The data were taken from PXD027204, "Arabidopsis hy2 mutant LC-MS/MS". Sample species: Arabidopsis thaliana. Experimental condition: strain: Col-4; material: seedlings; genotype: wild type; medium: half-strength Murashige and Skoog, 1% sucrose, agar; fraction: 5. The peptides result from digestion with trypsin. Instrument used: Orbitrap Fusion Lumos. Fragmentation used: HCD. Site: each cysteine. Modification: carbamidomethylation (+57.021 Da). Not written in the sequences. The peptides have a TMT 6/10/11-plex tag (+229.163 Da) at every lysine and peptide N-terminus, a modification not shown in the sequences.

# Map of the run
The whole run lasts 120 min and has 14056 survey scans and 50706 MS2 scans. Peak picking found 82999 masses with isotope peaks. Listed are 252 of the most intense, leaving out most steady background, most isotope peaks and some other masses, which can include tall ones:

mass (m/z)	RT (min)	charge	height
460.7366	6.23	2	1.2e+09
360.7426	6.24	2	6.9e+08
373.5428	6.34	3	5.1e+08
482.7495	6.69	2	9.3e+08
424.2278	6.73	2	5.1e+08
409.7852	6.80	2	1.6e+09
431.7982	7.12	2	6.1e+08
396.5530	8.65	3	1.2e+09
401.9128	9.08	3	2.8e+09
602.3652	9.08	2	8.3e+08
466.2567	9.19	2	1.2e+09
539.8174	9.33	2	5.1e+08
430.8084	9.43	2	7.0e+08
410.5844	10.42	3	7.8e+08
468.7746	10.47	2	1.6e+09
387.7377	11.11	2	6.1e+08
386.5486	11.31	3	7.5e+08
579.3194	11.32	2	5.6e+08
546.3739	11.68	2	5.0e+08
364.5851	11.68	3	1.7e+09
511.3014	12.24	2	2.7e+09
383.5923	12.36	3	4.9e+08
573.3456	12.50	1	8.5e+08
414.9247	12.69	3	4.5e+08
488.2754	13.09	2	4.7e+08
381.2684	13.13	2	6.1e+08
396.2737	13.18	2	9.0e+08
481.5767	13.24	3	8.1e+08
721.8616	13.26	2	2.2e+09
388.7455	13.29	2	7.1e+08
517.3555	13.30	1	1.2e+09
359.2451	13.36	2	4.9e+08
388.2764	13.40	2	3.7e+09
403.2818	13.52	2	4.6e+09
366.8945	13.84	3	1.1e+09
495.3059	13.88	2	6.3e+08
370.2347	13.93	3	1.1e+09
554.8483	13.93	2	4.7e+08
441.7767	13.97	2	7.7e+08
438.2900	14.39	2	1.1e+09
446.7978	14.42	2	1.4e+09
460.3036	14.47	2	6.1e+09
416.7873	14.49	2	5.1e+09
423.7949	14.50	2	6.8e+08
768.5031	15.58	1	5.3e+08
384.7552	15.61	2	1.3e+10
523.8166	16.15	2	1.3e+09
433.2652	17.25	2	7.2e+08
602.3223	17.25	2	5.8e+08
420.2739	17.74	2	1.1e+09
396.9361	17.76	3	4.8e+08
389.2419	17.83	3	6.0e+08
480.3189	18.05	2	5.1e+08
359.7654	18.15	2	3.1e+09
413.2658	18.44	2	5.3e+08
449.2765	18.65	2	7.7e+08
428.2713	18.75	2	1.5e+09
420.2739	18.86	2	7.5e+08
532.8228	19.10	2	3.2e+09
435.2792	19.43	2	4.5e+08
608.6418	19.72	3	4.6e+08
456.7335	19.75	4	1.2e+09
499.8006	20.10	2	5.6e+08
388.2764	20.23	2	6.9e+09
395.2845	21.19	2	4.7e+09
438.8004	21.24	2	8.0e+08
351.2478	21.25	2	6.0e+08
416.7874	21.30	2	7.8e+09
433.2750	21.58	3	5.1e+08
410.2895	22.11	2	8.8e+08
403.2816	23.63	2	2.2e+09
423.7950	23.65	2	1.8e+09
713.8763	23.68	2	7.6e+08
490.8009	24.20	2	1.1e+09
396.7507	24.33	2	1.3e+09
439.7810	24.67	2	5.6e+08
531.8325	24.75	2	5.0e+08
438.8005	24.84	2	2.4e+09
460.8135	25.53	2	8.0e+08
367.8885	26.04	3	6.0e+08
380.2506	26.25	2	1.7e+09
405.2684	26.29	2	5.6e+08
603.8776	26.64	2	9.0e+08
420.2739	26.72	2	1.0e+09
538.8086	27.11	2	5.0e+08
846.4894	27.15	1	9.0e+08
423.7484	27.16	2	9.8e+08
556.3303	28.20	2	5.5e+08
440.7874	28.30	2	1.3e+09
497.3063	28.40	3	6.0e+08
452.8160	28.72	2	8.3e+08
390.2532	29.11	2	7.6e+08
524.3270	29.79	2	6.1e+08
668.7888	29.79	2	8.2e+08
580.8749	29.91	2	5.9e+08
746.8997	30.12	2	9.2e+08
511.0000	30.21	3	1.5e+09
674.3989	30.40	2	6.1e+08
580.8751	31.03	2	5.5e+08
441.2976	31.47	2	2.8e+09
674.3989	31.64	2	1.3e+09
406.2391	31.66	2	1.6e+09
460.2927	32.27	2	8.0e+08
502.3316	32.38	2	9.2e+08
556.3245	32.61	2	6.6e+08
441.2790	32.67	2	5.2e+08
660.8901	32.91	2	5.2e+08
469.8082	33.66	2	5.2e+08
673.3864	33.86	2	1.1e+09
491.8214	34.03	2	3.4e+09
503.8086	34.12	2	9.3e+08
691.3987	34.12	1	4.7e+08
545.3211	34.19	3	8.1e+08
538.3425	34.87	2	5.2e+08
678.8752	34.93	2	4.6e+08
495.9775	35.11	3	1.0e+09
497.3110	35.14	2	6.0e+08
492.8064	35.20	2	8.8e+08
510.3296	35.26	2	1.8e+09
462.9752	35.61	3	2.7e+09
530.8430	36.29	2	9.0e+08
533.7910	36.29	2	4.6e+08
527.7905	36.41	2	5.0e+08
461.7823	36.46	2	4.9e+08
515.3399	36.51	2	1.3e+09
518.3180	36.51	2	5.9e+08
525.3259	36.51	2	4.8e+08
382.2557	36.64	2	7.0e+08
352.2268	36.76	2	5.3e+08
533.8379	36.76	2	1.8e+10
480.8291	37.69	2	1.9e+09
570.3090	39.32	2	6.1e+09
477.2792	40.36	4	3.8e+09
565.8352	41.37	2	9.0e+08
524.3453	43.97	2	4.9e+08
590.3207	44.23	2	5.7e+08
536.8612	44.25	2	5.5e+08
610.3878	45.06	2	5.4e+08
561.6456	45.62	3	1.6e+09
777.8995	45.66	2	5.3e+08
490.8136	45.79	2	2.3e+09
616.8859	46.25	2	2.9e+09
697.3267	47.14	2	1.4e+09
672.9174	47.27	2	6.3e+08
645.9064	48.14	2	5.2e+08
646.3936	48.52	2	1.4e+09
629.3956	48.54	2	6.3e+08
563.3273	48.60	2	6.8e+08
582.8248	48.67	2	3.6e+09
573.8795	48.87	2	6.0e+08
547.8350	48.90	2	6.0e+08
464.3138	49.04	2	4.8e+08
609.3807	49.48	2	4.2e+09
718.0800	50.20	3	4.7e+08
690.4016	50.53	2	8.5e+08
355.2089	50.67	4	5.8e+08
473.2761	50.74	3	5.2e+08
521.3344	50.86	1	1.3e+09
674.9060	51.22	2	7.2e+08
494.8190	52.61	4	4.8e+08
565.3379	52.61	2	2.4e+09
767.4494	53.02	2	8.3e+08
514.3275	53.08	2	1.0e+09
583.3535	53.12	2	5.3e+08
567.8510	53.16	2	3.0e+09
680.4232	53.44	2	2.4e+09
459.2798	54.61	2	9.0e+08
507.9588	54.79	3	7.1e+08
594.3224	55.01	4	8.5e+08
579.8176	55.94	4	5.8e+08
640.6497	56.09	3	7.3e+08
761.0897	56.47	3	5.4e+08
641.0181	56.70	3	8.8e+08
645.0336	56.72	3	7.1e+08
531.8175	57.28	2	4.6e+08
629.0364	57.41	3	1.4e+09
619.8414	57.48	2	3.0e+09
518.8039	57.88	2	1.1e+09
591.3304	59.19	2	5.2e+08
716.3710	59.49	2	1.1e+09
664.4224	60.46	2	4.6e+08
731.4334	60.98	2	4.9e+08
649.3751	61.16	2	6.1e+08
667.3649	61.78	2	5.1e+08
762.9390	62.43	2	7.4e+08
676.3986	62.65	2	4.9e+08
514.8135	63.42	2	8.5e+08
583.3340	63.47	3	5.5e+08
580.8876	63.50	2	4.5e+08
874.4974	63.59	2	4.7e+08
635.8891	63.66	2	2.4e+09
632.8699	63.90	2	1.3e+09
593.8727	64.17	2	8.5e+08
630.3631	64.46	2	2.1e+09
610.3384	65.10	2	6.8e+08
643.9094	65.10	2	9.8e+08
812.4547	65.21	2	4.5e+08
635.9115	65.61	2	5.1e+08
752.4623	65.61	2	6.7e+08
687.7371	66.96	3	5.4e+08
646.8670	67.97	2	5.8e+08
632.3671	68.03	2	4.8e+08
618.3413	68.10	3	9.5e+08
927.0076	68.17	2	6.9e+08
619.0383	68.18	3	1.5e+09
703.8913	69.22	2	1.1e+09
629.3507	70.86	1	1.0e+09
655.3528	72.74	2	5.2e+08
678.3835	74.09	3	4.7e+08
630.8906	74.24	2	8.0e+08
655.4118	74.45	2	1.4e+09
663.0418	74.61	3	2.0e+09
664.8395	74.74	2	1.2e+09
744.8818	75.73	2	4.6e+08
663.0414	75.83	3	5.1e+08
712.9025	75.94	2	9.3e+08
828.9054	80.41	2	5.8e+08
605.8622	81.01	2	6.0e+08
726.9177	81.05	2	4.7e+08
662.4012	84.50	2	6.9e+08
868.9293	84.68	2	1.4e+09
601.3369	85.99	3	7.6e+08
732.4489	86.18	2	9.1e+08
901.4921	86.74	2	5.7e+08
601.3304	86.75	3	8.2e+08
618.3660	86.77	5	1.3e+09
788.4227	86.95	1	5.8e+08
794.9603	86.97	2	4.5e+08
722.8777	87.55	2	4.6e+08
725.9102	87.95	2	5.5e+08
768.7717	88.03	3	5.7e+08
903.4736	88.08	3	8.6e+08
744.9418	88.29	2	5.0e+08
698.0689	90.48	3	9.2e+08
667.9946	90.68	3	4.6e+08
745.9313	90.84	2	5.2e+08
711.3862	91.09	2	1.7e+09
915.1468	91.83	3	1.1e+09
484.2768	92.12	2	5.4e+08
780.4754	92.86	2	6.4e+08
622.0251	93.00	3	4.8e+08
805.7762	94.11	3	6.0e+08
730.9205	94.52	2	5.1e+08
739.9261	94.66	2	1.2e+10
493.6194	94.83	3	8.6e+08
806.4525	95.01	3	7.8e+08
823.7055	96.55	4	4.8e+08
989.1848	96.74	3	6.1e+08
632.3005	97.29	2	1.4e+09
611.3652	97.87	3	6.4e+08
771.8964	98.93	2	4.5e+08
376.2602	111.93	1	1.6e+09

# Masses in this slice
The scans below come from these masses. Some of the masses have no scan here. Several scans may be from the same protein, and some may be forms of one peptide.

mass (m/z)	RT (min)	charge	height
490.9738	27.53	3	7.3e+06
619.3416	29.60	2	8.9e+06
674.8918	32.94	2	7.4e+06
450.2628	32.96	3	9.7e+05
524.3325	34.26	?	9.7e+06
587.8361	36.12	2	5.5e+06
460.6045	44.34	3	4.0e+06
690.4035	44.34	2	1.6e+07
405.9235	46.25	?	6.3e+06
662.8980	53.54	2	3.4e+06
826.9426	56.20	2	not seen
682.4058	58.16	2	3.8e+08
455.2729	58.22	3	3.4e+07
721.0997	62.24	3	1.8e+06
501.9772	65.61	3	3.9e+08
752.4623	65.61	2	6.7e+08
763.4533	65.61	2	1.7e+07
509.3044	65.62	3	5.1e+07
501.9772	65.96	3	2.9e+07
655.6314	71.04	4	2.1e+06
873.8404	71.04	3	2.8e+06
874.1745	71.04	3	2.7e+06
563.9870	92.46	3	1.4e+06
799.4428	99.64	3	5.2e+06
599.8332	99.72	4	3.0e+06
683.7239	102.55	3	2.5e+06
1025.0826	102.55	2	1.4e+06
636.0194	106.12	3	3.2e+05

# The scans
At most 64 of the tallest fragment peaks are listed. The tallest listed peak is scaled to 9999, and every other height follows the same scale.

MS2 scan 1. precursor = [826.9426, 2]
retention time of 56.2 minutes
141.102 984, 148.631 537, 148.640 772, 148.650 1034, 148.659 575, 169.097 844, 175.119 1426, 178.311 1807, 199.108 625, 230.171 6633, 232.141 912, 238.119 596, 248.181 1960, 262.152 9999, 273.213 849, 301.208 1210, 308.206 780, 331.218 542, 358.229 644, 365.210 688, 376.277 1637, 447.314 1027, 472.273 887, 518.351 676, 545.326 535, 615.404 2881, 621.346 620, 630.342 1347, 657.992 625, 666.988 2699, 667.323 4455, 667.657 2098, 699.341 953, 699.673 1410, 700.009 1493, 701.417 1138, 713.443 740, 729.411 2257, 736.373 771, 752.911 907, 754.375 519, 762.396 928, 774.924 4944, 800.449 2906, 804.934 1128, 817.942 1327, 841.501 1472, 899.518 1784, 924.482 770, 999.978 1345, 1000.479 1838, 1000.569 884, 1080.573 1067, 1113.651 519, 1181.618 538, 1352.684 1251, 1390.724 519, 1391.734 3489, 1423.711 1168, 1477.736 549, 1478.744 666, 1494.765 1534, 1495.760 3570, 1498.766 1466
Peak identities: 175.119: y1+ +R, 262.152: y2+ +S, 754.375: y6+, 924.482: y8+ +AV, 1080.573: y10+ +GV, 1181.618: y11+ +T, 1352.684: y13+ +GN, 301.208: b1+ +A, 358.229: b2+ +G, 472.273: b3+ +N, 630.342: b5+ +TG, 729.411: b6+ +V, 800.449: b7+ +A, 899.518: b8+ +V, 1000.569: b9+ +T, 1113.651: b10+ +L, 1391.734: b12+ +YD, 273.213: a1+, 701.417: a6+, 817.942: p-H2O++, 230.171: tag ion
Possible identities:
- AGNTGVAVTLYDSR (99%)
Protein: DEAD-box ATP-dependent RNA helicase 7 (RH7, Q39189)

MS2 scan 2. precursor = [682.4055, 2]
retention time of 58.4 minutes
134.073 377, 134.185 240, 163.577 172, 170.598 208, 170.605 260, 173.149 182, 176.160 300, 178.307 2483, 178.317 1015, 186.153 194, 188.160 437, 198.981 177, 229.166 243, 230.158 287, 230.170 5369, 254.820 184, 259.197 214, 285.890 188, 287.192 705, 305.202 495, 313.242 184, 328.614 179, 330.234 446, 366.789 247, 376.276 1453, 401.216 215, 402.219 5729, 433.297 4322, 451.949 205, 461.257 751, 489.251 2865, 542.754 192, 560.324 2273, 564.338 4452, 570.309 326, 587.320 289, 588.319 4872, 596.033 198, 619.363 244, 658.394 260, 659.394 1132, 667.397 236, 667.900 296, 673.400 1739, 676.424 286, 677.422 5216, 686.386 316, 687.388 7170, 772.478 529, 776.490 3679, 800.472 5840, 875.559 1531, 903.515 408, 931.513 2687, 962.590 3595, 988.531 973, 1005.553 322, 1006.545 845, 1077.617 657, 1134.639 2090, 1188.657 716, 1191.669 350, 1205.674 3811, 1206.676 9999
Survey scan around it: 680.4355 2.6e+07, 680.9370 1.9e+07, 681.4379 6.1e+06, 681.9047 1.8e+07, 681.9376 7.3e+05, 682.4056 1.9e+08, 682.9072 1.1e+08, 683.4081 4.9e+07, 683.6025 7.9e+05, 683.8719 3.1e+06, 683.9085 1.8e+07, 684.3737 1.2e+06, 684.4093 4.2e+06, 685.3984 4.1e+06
Peak identities: 376.276: y1+ +K, 433.297: y2+ +G, 564.338: y3+ +M, 677.422: y4+ +L, 776.490: y5+ +V, 875.559: y6+ +V, 962.590: y7+ +S, 1077.617: y8+ +D, 287.192: b1+ +G, 402.219: b2+ +D, 489.251: b3+ +S, 588.319: b4+ +V, 687.388: b5+ +V, 800.472: b6+ +L, 931.513: b7+ +M, 988.531: b8+ +G, 570.309: b4-H2O+, 259.197: a1+, 461.257: a3+, 560.324: a4+, 659.394: a5+, 772.478: a6+, 903.515: a7+, 673.400: p-H2O++, 230.170: tag ion
Possible identities:
- GDSVVLMGK (99%)
Protein: Large ribosomal subunit protein uL10y (RPP0B, Q42112) (or a close relative)

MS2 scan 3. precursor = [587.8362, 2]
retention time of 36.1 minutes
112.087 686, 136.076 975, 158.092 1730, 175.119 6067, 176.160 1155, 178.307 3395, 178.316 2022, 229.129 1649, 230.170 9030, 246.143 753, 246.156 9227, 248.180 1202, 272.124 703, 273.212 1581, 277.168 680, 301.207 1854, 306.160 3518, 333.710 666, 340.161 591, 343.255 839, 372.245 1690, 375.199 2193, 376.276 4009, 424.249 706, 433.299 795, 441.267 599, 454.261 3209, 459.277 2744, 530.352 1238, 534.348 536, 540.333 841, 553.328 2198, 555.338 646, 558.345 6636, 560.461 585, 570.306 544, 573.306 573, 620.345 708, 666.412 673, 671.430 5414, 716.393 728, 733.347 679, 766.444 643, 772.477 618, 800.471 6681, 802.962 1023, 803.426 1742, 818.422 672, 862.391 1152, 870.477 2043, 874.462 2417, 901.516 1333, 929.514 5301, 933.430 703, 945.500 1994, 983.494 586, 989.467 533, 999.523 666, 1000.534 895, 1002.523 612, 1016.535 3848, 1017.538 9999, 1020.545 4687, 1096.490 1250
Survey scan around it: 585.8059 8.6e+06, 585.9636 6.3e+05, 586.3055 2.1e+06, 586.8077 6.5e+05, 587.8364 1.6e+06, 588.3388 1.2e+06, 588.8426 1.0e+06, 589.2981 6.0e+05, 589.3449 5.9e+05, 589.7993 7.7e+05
Peak identities: 175.119: y1+ +R, 246.156: y2+ +A, 375.199: y3+ +E, 716.393: y6+ +VIE, 803.426: y7+ +S, 874.462: y8+ +A, 301.207: b1+ +A, 372.245: b2+ +A, 459.277: b3+ +S, 558.345: b4+ +V, 671.430: b5+ +I, 800.471: b6+ +E, 929.514: b7+ +E, 158.092: y1-NH3+, 229.129: y2-NH3+, 441.267: b3-H2O+, 540.333: b4-H2O+, 273.212: a1+, 530.352: a4+, 772.477: a6+, 901.516: a7+, 112.087: imm(R-NH3), 230.170: tag ion
Possible identities:
- AASVIEEAR (99%)
Protein: Protein TRIGALACTOSYLDIACYLGLYCEROL 2, chloroplastic (TGD2, Q9LTR2)

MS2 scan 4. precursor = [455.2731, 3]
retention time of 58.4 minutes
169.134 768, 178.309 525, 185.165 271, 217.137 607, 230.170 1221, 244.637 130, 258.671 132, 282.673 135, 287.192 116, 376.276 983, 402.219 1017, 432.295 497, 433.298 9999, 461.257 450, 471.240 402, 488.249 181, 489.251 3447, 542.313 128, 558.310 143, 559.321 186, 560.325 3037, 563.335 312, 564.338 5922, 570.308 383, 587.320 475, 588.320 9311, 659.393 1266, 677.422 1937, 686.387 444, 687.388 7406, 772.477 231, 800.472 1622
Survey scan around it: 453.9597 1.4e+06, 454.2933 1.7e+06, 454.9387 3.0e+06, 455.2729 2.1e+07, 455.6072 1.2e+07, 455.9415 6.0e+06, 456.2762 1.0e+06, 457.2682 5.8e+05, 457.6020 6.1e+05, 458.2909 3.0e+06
Same neutral mass as scan 2, at another charge and at about the same time. The peaks in common include scan 2's b3+, b4+, b5+, b6+, y1+, y2+, y3+ and y4+.
Peak identities: 376.276: y1+ +K, 433.298: y2+ +G, 564.338: y3+ +M, 282.673: y3++, 677.422: y4+ +L, 287.192: b1+ +G, 402.219: b2+ +D, 489.251: b3+ +S, 588.320: b4+ +V, 687.388: b5+ +V, 800.472: b6+ +L, 471.240: b3-H2O+, 570.308: b4-H2O+, 461.257: a3+, 560.325: a4+, 659.393: a5+, 772.477: a6+, 230.170: tag ion
Possible identities:
- GDSVVLMGK (99%)
Protein: Large ribosomal subunit protein uL10y (RPP0B, Q42112) (or a close relative)

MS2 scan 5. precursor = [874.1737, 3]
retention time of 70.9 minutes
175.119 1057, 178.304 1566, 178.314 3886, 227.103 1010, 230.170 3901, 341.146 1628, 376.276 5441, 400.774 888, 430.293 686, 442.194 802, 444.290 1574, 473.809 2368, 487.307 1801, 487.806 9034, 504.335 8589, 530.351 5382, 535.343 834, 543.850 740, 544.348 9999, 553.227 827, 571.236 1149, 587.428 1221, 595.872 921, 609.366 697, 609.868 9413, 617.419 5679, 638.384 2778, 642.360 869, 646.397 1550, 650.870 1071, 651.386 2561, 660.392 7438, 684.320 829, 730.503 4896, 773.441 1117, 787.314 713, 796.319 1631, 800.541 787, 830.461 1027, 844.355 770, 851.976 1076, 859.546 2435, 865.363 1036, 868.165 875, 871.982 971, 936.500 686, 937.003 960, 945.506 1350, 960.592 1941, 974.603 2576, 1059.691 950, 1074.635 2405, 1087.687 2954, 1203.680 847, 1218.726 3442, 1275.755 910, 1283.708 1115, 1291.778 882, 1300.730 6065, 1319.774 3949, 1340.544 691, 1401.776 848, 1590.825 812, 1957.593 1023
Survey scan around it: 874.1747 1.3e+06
Peak identities: 376.276: y1+ +K, 504.335: y2+ +Q, 617.419: y3+ +I, 730.503: y4+ +L, 859.546: y5+ +E, 960.592: y6+ +T, 1074.635: y7+ +N, 1203.680: y8+ +E, 1300.730: y9+ +P, 650.870: y9++, 1401.776: y10+ +T, 587.428: b1+ +K, 800.541: b3+ +VN, 400.774: b3++, 444.290: b4++ +S, 974.603: b5+ +S, 487.806: b5++, 1087.687: b6+ +I, 544.348: b6++, 1218.726: b7+ +M, 609.868: b7++, 1319.774: b8+ +T, 660.392: b8++, 773.441: b10++ +PE, 830.461: b11++ +N, 945.506: b13++ +TE, 487.307: y2-NH3+, 1283.708: y9-NH3+, 642.360: y9-NH3++, 535.343: b6-H2O++, 651.386: b8-H2O++, 871.982: b12-H2O++, 936.500: b13-H2O++, 1059.691: a6+, 1291.778: a8+, 868.165: p-NH3+++, 227.103: int. PE, 341.146: int. PEN, 442.194: int. TPEN, 571.236: int. PENTE, 684.320: int. PENTEL, 230.170: tag ion, 937.003: b13-H2O++ isotope
Possible identities:
- KVNSSIMTPENTELIQK as its M+1 isotope (99%)
Protein: Protein TRIGALACTOSYLDIACYLGLYCEROL 2, chloroplastic (TGD2, Q9LTR2)

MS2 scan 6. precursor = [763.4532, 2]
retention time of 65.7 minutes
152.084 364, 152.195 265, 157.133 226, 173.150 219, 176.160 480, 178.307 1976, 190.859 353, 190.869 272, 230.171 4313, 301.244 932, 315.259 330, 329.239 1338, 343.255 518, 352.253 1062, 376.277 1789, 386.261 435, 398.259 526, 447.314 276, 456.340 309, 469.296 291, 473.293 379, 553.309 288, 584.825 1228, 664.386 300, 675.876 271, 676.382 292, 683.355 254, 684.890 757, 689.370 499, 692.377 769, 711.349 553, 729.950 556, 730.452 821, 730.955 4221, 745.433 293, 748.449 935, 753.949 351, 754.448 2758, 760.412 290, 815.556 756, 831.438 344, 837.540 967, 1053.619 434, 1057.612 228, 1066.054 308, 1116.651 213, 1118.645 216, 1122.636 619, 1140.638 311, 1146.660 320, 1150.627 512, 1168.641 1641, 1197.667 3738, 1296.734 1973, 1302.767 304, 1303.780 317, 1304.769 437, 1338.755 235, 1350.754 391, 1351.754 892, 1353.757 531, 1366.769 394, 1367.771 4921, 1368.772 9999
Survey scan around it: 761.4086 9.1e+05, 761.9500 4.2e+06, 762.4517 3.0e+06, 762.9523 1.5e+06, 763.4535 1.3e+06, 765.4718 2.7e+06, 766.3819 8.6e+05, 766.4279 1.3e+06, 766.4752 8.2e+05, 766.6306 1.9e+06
Peak identities: -
Possible identities: unidentified

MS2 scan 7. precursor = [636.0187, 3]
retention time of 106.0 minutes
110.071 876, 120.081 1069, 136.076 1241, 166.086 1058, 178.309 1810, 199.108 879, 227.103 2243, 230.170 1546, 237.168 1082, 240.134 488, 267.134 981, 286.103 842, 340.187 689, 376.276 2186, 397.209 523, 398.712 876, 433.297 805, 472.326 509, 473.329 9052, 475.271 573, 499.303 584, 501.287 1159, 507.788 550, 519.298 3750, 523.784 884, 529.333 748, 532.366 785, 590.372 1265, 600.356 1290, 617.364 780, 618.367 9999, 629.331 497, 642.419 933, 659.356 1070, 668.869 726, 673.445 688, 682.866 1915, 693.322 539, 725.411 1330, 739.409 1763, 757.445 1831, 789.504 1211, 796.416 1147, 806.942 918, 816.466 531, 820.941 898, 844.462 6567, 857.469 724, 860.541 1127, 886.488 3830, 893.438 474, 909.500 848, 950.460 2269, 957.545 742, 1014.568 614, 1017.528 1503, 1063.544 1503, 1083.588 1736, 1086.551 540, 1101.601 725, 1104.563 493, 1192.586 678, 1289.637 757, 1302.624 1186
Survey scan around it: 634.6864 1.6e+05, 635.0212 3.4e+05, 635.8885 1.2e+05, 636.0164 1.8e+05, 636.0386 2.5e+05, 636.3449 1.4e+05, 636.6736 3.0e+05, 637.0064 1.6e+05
Peak identities: 376.276: y1+ +K, 473.329: y2+ +P, 237.168: y2++, 673.445: y4+ +SL, 529.333: b2+ +WL, 642.419: b3+ +L, 757.445: b4+ +D, 886.488: b5+ +E, 1017.528: b6+ +M, 1104.563: b7+ +S, 1086.551: b7-H2O+, 1302.624: b9-H2O+, 230.170: tag ion
Possible identities:
- WLLDEMSESLPK (99%)
Protein: Putative ABC1 protein At2g40090 (At2g40090, O04212)
Further peaks fit a co-eluting peptide: LSGGDHIHAGTVVGK (3+), giving 433.297: y2+, 532.366: y3+, 659.356: b5+, 789.504: y6+, 796.416: b6+, 860.541: y7+, 909.500: b7+

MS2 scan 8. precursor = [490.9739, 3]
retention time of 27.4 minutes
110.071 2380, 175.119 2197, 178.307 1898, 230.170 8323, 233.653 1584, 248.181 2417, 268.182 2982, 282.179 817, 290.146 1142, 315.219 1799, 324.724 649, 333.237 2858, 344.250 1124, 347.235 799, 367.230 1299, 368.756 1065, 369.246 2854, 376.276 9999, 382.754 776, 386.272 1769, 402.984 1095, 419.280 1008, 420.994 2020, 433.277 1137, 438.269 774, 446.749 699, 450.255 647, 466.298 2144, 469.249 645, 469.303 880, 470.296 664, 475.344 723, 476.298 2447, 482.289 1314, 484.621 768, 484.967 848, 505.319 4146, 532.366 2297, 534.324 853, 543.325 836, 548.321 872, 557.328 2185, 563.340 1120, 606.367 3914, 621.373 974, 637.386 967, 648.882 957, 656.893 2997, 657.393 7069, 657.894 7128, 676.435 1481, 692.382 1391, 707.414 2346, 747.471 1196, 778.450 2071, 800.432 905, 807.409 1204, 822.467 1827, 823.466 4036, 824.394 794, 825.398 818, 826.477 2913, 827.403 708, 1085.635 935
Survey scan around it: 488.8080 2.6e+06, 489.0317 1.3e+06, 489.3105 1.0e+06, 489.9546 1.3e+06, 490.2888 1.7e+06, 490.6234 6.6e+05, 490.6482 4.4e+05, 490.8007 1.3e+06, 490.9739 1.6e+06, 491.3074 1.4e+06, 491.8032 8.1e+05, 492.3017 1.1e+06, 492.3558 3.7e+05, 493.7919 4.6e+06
Peak identities: 376.276: y1+ +K, 505.319: y2+ +E, 606.367: y3+ +T, 707.414: y4+ +T, 778.450: y5+ +A, 1085.635: y8+ +PPL, 543.325: y8++, 386.272: b1+ +R, 347.235: b4++ +PPL, 382.754: b5++ +A, 433.277: b6++ +T, 548.321: b8++ +TE, 534.324: y8-H2O++, 466.298: b2-NH3+, 233.653: b2-NH3++, 282.179: b3-NH3++, 676.435: b4-NH3+, 747.471: b5-NH3+, 484.967: p-H2O+++, 230.170: tag ion
Possible identities:
- RPPLATTEK (99%)
Protein: Anthranilate phosphoribosyltransferase (At1g70570, F4I5H7)

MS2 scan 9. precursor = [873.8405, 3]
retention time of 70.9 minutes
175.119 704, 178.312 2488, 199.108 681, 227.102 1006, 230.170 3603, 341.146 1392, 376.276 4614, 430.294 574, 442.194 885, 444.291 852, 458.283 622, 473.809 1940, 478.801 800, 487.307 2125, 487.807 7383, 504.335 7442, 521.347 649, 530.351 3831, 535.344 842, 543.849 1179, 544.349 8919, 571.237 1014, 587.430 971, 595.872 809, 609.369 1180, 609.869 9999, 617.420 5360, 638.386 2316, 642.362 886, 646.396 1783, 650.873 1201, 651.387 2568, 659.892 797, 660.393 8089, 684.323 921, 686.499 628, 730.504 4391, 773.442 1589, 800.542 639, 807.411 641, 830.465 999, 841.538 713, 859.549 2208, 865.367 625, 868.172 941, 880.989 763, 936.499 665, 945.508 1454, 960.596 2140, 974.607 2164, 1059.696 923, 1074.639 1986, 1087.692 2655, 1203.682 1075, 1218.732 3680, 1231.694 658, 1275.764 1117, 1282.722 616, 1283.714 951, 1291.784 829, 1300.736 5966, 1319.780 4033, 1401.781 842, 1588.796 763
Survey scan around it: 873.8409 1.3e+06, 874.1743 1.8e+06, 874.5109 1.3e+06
Peak identities: 376.276: y1+ +K, 504.335: y2+ +Q, 617.420: y3+ +I, 730.504: y4+ +L, 859.549: y5+ +E, 960.596: y6+ +T, 1074.639: y7+ +N, 1203.682: y8+ +E, 1300.736: y9+ +P, 650.873: y9++, 1401.781: y10+ +T, 587.430: b1+ +K, 686.499: b2+ +V, 800.542: b3+ +N, 444.291: b4++ +S, 974.607: b5+ +S, 487.807: b5++, 1087.692: b6+ +I, 544.349: b6++, 1218.732: b7+ +M, 609.869: b7++, 1319.780: b8+ +T, 660.393: b8++, 773.442: b10++ +PE, 830.465: b11++ +N, 880.989: b12++ +T, 945.508: b13++ +E, 487.307: y2-NH3+, 841.538: y5-H2O+, 1282.722: y9-H2O+, 1283.714: y9-NH3+, 642.362: y9-NH3++, 478.801: b5-H2O++, 535.344: b6-H2O++, 651.387: b8-H2O++, 936.499: b13-H2O++, 1059.696: a6+, 1291.784: a8+, 868.172: p-NH3+++, 199.108: int. TP, 227.102: int. PE, 341.146: int. PEN, 442.194: int. TPEN, 571.237: int. PENTE, 684.323: int. PENTEL, 230.170: tag ion
Possible identities:
- KVNSSIMTPENTELIQK (99%)
Protein: Protein TRIGALACTOSYLDIACYLGLYCEROL 2, chloroplastic (TGD2, Q9LTR2)

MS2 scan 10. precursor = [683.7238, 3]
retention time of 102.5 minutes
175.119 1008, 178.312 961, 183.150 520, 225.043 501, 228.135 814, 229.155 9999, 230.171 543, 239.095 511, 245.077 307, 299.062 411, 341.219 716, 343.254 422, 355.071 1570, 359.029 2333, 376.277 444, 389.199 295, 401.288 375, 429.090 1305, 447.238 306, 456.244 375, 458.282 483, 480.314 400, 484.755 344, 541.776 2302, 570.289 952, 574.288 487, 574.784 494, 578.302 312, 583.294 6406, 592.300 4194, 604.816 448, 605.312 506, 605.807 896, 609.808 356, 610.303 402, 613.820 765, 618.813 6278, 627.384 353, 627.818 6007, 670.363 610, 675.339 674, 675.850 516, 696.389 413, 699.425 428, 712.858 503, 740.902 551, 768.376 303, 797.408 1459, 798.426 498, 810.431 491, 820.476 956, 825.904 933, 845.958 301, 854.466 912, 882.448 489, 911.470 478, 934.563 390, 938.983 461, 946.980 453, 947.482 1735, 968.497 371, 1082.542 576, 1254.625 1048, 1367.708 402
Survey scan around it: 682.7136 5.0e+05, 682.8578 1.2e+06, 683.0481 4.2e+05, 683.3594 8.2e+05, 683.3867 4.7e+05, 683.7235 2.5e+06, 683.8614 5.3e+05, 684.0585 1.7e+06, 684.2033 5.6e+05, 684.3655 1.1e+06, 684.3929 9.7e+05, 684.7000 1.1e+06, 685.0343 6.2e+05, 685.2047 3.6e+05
Peak identities: 229.155: y2+ +PL, 343.254: b1+ +I, 480.314: b2+ +H, 696.389: b4+ +SE, 810.431: b5+ +N, 456.244: b6++ +T, 968.497: b7+ +G, 484.755: b7++, 1082.542: b8+ +N, 541.776: b8++, 592.300: b9++ +T, 1254.625: b10+ +A, 627.818: b10++, 1367.708: b11+ +I, 740.902: b12++ +L, 854.466: b14++ +NL, 447.238: b6-H2O++, 583.294: b9-H2O++, 618.813: b10-H2O++, 675.850: b11-NH3++, 845.958: b14-NH3++, 228.135: int. LN, 341.219: int. ILN, 230.171: tag ion
Possible identities:
- IHSENTGNTAILNLLPL (99%)
Protein: Large ribosomal subunit protein uL10y (RPP0B, Q42112)

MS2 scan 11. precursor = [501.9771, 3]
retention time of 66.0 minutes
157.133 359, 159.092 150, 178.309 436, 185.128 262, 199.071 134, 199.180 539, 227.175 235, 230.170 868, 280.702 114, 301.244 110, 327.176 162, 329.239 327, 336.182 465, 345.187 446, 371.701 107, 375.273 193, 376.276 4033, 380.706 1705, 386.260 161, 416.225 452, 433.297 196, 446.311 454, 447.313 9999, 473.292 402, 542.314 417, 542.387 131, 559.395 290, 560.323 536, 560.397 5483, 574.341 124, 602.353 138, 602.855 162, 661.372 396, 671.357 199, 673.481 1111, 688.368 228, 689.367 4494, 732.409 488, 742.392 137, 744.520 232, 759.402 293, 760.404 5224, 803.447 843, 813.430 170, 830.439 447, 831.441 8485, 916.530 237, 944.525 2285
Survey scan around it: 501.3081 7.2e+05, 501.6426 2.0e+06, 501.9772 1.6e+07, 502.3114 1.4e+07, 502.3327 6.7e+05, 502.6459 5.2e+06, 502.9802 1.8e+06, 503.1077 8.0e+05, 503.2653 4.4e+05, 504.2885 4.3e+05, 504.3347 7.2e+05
Peak identities: 376.276: y1+ +K, 447.313: y2+ +A, 560.397: y3+ +L, 280.702: y3++, 673.481: y4+ +L, 744.520: y5+ +A, 329.239: b1+ +V, 386.260: b2+ +G, 473.292: b3+ +S, 560.323: b4+ +S, 689.367: b5+ +E, 760.404: b6+ +A, 831.441: b7+ +A, 944.525: b8+ +L, 542.387: y3-H2O+, 542.314: b4-H2O+, 671.357: b5-H2O+, 742.392: b6-H2O+, 813.430: b7-H2O+, 301.244: a1+, 661.372: a5+, 732.409: a6+, 803.447: a7+, 916.530: a8+, 157.133: int. AL-CO, 185.128: int. AL, 199.180: int. LL-CO, 227.175: int. LL, 230.170: tag ion
Possible identities:
- VGSSEAALLAK (99%)
Protein: Large ribosomal subunit protein uL10y (RPP0B, Q42112) (or a close relative)

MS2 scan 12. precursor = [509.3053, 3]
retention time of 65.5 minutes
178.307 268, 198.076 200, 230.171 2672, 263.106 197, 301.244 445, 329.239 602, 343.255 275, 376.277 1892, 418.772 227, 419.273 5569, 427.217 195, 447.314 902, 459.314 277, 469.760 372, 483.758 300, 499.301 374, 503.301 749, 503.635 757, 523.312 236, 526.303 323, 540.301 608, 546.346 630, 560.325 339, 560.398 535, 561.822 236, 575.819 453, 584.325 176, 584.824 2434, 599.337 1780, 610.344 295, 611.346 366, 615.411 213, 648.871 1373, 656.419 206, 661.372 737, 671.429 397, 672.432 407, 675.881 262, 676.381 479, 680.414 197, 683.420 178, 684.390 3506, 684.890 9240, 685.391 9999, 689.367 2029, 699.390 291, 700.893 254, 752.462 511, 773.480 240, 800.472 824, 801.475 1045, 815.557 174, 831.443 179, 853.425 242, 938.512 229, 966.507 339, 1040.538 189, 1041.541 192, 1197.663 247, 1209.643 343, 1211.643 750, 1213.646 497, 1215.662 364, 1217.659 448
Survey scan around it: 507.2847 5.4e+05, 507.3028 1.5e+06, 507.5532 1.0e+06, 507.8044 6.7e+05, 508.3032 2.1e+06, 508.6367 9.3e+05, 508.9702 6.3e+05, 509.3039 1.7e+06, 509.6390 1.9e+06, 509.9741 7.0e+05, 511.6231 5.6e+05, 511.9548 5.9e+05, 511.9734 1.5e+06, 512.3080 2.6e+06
Compared with scan 11, this peptide measures about 21.98 Da heavier. Recurring here: that scan's b1+, b4+, y1+, y2+ and y3+. Moved by the same mass: that scan's b7+ to 853.425, b8+ to 966.507.
Peak identities: 376.277: y1+ +K, 447.314: y2+ +A, 560.398: y3+ +L, 815.557: y6+ +AAL, 1197.663: y10+, 599.337: y10++, 329.239: b1+ +V, 560.325: b4+ +GSS, 853.425: b7+ +E[Cation:Na]AA, 966.507: b8+ +L, 561.822: y9-H2O++, 301.244: a1+, 938.512: a8+, 503.301: p-H2O+++, 230.171: tag ion, 503.635: p-H2O+++ isotope
Possible identities:
- VGSSEAALLAK + a sodium ion in place of a proton (+21.982 Da) (site open) (75%)
Protein: Large ribosomal subunit protein uL10y (RPP0B, Q42112) (or a close relative), if the peptide is right

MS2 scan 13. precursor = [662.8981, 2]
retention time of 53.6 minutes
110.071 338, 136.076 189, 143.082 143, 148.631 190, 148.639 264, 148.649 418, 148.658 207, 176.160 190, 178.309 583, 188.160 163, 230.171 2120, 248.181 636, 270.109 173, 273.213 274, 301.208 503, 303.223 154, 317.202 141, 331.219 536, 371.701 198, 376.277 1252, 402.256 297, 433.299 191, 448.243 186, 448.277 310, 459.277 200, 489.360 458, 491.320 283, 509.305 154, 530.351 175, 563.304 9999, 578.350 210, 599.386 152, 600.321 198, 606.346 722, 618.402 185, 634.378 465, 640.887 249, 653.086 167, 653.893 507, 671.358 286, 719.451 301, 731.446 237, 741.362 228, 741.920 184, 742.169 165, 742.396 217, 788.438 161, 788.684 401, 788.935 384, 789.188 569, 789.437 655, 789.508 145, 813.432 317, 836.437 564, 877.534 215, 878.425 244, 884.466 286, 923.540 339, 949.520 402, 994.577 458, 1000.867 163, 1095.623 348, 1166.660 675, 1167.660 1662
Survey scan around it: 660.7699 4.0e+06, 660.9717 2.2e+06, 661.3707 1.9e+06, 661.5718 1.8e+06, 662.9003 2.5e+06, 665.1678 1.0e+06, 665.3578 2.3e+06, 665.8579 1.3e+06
Peak identities: 376.277: y1+ +K, 489.360: y2+ +I, 618.402: y3+ +E, 719.451: y4+ +T, 923.540: y6+ +GF, 994.577: y7+ +A, 331.219: b1+ +T, 402.256: b2+ +A, 459.277: b3+ +G, 606.346: b4+ +F, 836.437: b6+ +TE, 949.520: b7+ +I, 303.223: a1+, 578.350: a4+, 653.893: p-H2O++, 230.171: tag ion
Possible identities:
- TAGFTEIK (99%)
Protein: DEAD-box ATP-dependent RNA helicase 7 (RH7, Q39189)

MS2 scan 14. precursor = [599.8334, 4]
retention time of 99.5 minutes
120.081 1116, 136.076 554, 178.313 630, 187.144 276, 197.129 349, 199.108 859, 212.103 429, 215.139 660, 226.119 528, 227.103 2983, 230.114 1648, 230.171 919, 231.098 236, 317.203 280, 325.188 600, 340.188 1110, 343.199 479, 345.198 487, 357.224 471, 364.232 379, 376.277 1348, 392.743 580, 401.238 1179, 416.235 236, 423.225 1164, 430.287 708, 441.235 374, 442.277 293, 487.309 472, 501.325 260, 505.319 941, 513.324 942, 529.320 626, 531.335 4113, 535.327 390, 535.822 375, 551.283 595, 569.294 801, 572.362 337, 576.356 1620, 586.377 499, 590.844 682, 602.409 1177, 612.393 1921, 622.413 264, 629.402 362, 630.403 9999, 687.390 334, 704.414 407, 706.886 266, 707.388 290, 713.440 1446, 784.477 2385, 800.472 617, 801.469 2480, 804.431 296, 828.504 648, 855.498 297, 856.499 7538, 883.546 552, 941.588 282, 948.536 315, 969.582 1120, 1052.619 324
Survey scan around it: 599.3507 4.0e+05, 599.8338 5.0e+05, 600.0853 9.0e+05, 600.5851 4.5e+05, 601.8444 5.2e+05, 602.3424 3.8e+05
Peak identities: 376.277: y1+ +K, 505.319: y2+ +E, 576.356: y3+ +A, 704.414: y4+ +Q, 801.469: y5+ +P, 401.238: y5++, 948.536: y6+ +F, 345.198: b1+ +N[Deamidated], 416.235: b2+ +A, 529.320: b3+ +L, 713.440: b5+ +AI, 784.477: b6+ +A, 883.546: b7+ +V, 487.309: y2-H2O+, 687.390: y4-NH3+, 317.203: a1+, 501.325: a3+, 343.199: int. AVAT, 120.081: imm(F), 136.076: imm(Y), 230.171: tag ion
Possible identities:
- N[Deamidated]ALAIAVATEYTFPQAEK (99%)
Protein: Large ribosomal subunit protein uL10y (RPP0B, Q42112)

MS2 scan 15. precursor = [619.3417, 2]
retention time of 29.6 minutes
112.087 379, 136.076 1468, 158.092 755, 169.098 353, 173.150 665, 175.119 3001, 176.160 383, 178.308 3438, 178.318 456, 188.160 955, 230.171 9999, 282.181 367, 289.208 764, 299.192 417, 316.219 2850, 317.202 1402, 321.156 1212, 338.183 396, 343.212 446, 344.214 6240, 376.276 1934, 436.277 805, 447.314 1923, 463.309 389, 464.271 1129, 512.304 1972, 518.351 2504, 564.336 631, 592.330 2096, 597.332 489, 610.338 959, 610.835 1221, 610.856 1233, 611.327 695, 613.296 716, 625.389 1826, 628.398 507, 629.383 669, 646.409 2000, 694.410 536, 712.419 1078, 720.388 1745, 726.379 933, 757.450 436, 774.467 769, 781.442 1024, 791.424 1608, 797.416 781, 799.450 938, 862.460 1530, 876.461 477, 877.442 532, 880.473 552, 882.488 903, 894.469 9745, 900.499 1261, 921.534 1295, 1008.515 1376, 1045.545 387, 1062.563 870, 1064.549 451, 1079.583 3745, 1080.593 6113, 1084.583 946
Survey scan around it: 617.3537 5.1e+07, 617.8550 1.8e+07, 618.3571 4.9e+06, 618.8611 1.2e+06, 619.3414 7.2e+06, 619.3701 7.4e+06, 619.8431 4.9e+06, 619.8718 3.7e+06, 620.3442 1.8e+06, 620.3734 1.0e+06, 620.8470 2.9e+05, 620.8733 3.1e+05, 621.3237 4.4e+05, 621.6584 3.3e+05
Peak identities: 175.119: y1+ +R, 338.183: y2+ +Y, 613.296: y5+ +SST, 726.379: y6+ +L, 797.416: y7+ +A, 894.469: y8+ +P, 344.214: b1+ +N, 512.304: b3+ +PA, 625.389: b4+ +L, 712.419: b5+ +S, 799.450: b6+ +S, 900.499: b7+ +T, 158.092: y1-NH3+, 321.156: y2-NH3+, 876.461: y8-H2O+, 877.442: y8-NH3+, 694.410: b5-H2O+, 781.442: b6-H2O+, 882.488: b7-H2O+, 1045.545: b8-H2O+, 316.219: a1+, 610.338: p-H2O++, 169.098: int. PA, 282.181: int. PAL, 112.087: imm(R-NH3), 136.076: imm(Y), 230.171: tag ion, 610.835: p-H2O++ isotope
Possible identities:
- NPALSSTYR (99%)
Protein: Anthranilate phosphoribosyltransferase (At1g70570, F4I5H7)
Further peaks fit a co-eluting peptide: SFQQAAK (2+), giving 376.276: y1+, 447.314: y2+, 464.271: b2+, 518.351: y3+, 592.330: b3+, 646.409: y4+, 720.388: b4+, 774.467: y5+, 791.424: b5+, 862.460: b6+, 921.534: y6+

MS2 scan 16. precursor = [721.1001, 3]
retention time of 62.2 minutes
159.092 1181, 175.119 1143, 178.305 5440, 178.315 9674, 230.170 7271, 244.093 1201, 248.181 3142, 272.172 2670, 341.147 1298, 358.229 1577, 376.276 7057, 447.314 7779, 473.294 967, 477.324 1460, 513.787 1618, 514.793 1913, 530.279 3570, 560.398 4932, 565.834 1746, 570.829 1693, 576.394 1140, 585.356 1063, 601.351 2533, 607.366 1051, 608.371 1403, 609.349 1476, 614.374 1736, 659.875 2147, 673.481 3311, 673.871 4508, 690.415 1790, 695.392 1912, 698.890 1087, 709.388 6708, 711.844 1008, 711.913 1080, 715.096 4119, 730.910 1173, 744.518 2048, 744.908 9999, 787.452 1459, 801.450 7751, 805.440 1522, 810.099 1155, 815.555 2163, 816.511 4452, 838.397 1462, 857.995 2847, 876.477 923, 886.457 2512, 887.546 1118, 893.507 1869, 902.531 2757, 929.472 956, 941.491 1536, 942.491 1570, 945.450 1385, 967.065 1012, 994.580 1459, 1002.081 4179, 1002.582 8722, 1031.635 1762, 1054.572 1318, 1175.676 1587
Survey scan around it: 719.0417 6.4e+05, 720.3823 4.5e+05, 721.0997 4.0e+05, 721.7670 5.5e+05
Relative to scan 11, the neutral mass is about 657.37 Da heavier. Recurring here: scan 11's y1+, y2+, y3+, y4+ and y5+.
Peak identities: 376.276: y1+ +K, 447.314: y2+ +A, 560.398: y3+ +L, 673.481: y4+ +L, 744.518: y5+ +A, 815.555: y6+ +A, 1031.635: y8+ +SE, 1175.676: y10+ +GS, 816.511: y12++ +KV, 902.531: y14++ +GD, 358.229: b1+ +Q, 530.279: b3+ +GD, 565.834: b7++, 609.349: b8++ +S, 673.871: b9++ +E, 709.388: b10++ +A, 744.908: b11++ +A, 801.450: b12++ +L, 857.995: b13++ +L, 893.507: b14++ +A, 715.096: p-H2O+++, 473.294: int. DK, 230.170: tag ion
Possible identities:
- QGDKVGSSEAALLAK (99%)
Protein: Large ribosomal subunit protein uL10y (RPP0B, Q42112) (or a close relative)

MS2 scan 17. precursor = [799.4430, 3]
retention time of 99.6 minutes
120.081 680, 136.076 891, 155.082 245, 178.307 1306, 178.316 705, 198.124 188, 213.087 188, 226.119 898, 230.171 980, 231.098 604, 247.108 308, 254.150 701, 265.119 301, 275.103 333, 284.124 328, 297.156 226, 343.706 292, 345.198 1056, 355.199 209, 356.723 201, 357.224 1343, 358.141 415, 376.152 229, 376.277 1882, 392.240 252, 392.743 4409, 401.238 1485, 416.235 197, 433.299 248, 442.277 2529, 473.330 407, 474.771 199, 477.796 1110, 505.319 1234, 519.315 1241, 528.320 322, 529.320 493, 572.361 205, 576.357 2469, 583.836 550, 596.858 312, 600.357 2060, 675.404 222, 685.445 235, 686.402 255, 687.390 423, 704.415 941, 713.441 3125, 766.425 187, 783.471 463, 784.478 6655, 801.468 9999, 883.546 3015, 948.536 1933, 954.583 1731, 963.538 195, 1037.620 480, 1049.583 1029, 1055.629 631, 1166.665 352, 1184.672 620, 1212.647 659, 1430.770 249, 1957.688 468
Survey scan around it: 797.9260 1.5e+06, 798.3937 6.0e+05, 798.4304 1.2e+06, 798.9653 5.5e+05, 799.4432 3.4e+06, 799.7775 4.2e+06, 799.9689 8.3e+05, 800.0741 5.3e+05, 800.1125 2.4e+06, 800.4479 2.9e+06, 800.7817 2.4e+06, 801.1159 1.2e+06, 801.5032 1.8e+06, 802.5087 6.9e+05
Same neutral mass as scan 14, in a different charge state and at about the same time. Recurring here: scan 14's b7+, y1+, y2+, y3+, y4+, y5+, y5++ and y6+.
Peak identities: 376.277: y1+ +K, 505.319: y2+ +E, 576.357: y3+ +A, 704.415: y4+ +Q, 801.468: y5+ +P, 401.238: y5++, 948.536: y6+ +F, 474.771: y6++, 1049.583: y7+ +T, 1212.647: y8+ +Y, 345.198: b1+ +N[Deamidated], 416.235: b2+ +A, 529.320: b3+ +L, 600.357: b4+ +A, 713.441: b5+ +I, 784.478: b6+ +A, 883.546: b7+ +V, 954.583: b8+ +A, 1055.629: b9+ +T, 1184.672: b10+ +E, 686.402: y4-H2O+, 687.390: y4-NH3+, 343.706: y4-H2O++, 1037.620: b9-H2O+, 1166.665: b10-H2O+, 1430.770: b12-H2O+, 572.361: a4+, 685.445: a5+, 198.124: int. PQ-CO, 213.087: int. TE-H2O, 226.119: int. PQ, 231.098: int. TE, 247.108: int. YT-H2O, 265.119: int. YT, 297.156: int. PQA, 120.081: imm(F), 136.076: imm(Y), 230.171: tag ion
Possible identities:
- N[Deamidated]ALAIAVATEYTFPQAEK (99%)
Protein: Large ribosomal subunit protein uL10y (RPP0B, Q42112)

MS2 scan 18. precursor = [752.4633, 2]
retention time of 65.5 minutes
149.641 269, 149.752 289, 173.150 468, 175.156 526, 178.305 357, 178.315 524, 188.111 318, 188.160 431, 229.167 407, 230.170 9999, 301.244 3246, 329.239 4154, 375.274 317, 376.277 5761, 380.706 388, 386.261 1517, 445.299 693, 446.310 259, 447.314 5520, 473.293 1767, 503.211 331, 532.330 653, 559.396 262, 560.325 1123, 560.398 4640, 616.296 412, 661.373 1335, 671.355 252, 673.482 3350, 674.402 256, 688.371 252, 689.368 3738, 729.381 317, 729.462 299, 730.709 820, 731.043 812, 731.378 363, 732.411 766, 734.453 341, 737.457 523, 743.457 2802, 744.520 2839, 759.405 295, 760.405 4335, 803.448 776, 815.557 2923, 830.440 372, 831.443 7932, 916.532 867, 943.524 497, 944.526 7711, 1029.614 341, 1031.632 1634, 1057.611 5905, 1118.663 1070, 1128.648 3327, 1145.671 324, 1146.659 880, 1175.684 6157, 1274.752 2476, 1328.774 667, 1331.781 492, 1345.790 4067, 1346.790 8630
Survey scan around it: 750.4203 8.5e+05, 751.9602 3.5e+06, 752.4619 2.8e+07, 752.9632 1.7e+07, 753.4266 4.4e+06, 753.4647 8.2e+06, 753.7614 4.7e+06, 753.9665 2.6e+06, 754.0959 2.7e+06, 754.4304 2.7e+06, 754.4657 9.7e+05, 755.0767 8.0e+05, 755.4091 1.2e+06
The same neutral mass as scan 11, at another charge. The peaks in common include that scan's b6+, b7+, b8+, y1+, y2+, y3+, y4+ and y5+.
Peak identities: 376.277: y1+ +K, 447.314: y2+ +A, 560.398: y3+ +L, 673.482: y4+ +L, 744.520: y5+ +A, 815.557: y6+ +A, 1031.632: y8+ +SE, 1118.663: y9+ +S, 1175.684: y10+ +G, 329.239: b1+ +V, 386.261: b2+ +G, 473.293: b3+ +S, 560.325: b4+ +S, 689.368: b5+ +E, 760.405: b6+ +A, 831.443: b7+ +A, 944.526: b8+ +L, 1057.611: b9+ +L, 1128.648: b10+ +A, 671.355: b5-H2O+, 301.244: a1+, 445.299: a3+, 532.330: a4+, 661.373: a5+, 732.411: a6+, 803.448: a7+, 916.532: a8+, 1029.614: a9+, 743.457: p-H2O++, 230.170: tag ion
Possible identities:
- VGSSEAALLAK (99%)
Protein: Large ribosomal subunit protein uL10y (RPP0B, Q42112) (or a close relative)

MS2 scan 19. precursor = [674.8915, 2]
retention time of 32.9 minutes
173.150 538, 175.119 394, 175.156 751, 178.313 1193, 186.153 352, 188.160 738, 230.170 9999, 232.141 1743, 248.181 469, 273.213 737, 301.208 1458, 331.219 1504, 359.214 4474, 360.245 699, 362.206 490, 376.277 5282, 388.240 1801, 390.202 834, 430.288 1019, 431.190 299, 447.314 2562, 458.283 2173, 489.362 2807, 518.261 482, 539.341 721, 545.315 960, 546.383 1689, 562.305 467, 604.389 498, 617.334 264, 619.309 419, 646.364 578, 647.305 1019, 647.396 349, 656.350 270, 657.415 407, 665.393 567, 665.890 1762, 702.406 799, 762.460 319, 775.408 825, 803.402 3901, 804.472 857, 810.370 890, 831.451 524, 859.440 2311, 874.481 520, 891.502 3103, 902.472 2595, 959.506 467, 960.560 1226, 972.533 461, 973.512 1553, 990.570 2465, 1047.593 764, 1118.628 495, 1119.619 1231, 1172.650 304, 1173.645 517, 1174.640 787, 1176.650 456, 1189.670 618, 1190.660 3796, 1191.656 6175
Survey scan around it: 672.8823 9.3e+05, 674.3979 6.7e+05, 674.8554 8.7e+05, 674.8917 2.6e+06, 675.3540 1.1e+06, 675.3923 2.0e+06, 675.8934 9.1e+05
Peak identities: 376.277: y1+ +K, 447.314: y2+ +A, 546.383: y3+ +V, 804.472: y5+ +EE, 891.502: y6+ +S, 990.570: y7+ +V, 359.214: b1+ +E, 458.283: b2+ +V, 545.315: b3+ +S, 803.402: b5+ +EE, 902.472: b6+ +V, 973.512: b7+ +A, 657.415: y4-H2O+, 874.481: y6-NH3+, 656.350: b4-H2O+, 331.219: a1+, 430.288: a2+, 775.408: a5+, 665.890: p-H2O++, 230.170: tag ion
Possible identities:
- EVSEEVAK (99%)
Protein: Large ribosomal subunit protein uL10y (RPP0B, Q42112) (or a close relative)

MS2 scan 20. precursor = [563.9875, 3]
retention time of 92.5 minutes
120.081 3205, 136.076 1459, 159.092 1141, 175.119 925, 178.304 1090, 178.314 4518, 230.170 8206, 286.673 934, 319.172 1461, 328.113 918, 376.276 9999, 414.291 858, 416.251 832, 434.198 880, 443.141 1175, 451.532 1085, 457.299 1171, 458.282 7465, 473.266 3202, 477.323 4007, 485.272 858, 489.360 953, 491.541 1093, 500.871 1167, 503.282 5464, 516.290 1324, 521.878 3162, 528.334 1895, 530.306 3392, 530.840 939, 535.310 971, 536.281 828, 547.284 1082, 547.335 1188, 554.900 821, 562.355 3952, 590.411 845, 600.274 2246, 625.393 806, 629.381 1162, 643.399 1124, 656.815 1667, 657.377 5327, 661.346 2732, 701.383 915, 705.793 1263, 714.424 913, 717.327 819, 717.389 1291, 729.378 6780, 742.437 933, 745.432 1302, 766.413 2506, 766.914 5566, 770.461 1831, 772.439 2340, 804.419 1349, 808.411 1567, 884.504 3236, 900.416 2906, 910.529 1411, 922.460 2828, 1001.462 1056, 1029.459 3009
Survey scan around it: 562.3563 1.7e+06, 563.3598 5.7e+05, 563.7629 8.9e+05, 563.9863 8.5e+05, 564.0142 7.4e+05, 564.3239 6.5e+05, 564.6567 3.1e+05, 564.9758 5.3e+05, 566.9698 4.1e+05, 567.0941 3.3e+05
Peak identities: 175.119: y1+ +R, 319.172: y3+ +GS, 434.198: y4+ +D, 547.284: y5+ +L, 717.389: y7+ +GL, 804.419: y8+ +S, 457.299: b2+ +VQ, 643.399: b4+ +VS, 772.439: b5+ +E, 625.393: b4-H2O+, 230.170: tag ion
Possible identities:
- VQVSELSGLLDGSR as its M+1 isotope (90%)
Protein: DEAD-box ATP-dependent RNA helicase 7 (RH7, Q39189)

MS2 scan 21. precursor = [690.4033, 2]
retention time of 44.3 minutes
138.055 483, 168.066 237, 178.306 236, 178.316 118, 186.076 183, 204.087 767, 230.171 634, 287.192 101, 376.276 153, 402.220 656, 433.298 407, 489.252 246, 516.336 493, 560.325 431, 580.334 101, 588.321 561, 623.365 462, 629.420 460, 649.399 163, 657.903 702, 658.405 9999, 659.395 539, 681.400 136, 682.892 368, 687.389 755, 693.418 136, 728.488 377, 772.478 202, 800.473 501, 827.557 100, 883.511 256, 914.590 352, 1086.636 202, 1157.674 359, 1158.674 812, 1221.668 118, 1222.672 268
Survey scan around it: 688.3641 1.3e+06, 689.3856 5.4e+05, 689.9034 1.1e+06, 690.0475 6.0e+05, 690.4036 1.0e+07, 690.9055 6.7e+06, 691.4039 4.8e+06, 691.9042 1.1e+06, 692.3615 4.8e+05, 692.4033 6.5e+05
Against scan 4, this peptide measures about 15.99 Da heavier. Shared peaks include scan 4's b1+, b2+, b3+, b4+, b5+, b6+, y1+ and y2+. Moved by the same mass: that scan's y3+ to 580.334, y4+ to 693.418.
Peak identities: 376.276: y1+ +K, 433.298: y2+ +G, 580.334: y3+ +M[Oxidation], 693.418: y4+ +L, 287.192: b1+ +G, 402.220: b2+ +D, 489.252: b3+ +S, 588.321: b4+ +V, 687.389: b5+ +V, 800.473: b6+ +L, 516.336: y3-CH4SO+, 629.420: y4-CH4SO+, 728.488: y5-CH4SO+, 827.557: y6-CH4SO+, 914.590: y7-CH4SO+, 883.511: b7-CH4SO+, 560.325: a4+, 659.395: a5+, 772.478: a6+, 658.405: p-CH4SO++, 681.400: p-H2O++, 230.171: tag ion
Possible identities:
- GDSVVLM[Oxidation]GK (99%)
Protein: Large ribosomal subunit protein uL10y (RPP0B, Q42112) (or a close relative)

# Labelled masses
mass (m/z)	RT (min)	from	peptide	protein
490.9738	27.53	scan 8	RPPLATTEK	Anthranilate phosphoribosyltransferase (F4I5H7)
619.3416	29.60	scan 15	NPALSSTYR	Anthranilate phosphoribosyltransferase (F4I5H7)
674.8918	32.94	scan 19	EVSEEVAK	RPP0B (or a close relative)
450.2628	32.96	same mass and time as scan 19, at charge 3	EVSEEVAK	RPP0B (or a close relative)
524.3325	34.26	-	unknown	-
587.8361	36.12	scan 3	AASVIEEAR	TGD2
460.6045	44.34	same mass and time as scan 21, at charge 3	GDSVVLM[Oxidation]GK	RPP0B (or a close relative)
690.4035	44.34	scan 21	GDSVVLM[Oxidation]GK	RPP0B (or a close relative)
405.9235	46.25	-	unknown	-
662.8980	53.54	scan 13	TAGFTEIK	RH7
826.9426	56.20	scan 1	AGNTGVAVTLYDSR	RH7
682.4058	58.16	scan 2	GDSVVLMGK	RPP0B (or a close relative)
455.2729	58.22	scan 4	GDSVVLMGK	RPP0B (or a close relative)
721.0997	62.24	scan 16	QGDKVGSSEAALLAK	RPP0B (or a close relative)
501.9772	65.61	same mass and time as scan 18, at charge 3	VGSSEAALLAK	RPP0B (or a close relative)
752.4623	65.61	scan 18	VGSSEAALLAK	RPP0B (or a close relative)
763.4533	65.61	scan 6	unknown	-
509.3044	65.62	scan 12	VGSSEAALLAK plus a sodium ion in place of a proton (+21.982 Da), site not determined (uncertain)	RPP0B (or a close relative), if the peptide is right
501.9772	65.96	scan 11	VGSSEAALLAK	RPP0B (or a close relative)
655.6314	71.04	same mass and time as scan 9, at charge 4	KVNSSIMTPENTELIQK	TGD2
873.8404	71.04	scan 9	KVNSSIMTPENTELIQK	TGD2
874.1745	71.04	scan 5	KVNSSIMTPENTELIQK as its M+1 isotope	TGD2
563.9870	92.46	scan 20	VQVSELSGLLDGSR as its M+1 isotope	RH7
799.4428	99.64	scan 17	N[Deamidated]ALAIAVATEYTFPQAEK	RPP0B
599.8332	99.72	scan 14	N[Deamidated]ALAIAVATEYTFPQAEK	RPP0B
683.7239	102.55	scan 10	IHSENTGNTAILNLLPL	RPP0B
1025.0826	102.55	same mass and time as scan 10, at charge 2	IHSENTGNTAILNLLPL	RPP0B
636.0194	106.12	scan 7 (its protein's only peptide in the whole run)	WLLDEMSESLPK	At2g40090 (rests on one peptide)

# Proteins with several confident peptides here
- Scans 1, 13 and 20: 3 peptides of DEAD-box ATP-dependent RNA helicase 7 (RH7, Q39189). These scans cover residues 361-374, 440-453 and 528-535 of its 671 residues.
- Scans 2, 4, 10, 11, 14, 16, 17, 18, 19 and 21: 6 peptides of Large ribosomal subunit protein uL10y (RPP0B, Q42112). These scans cover residues 49-57, 67-83, 99-106, 165-179 and 249-266 of its 320 residues. 4 of the peptides could also come from a close relative. Scan 12 may belong here too.
- Scans 3, 5 and 9: 2 peptides of Protein TRIGALACTOSYLDIACYLGLYCEROL 2, chloroplastic (TGD2, Q9LTR2). These scans cover residues 269-277 and 322-338 of its 381 residues.
- Scans 8 and 15: 2 peptides of Anthranilate phosphoribosyltransferase (At1g70570, F4I5H7). These scans cover residues 78-86 and 402-410 of its 632 residues.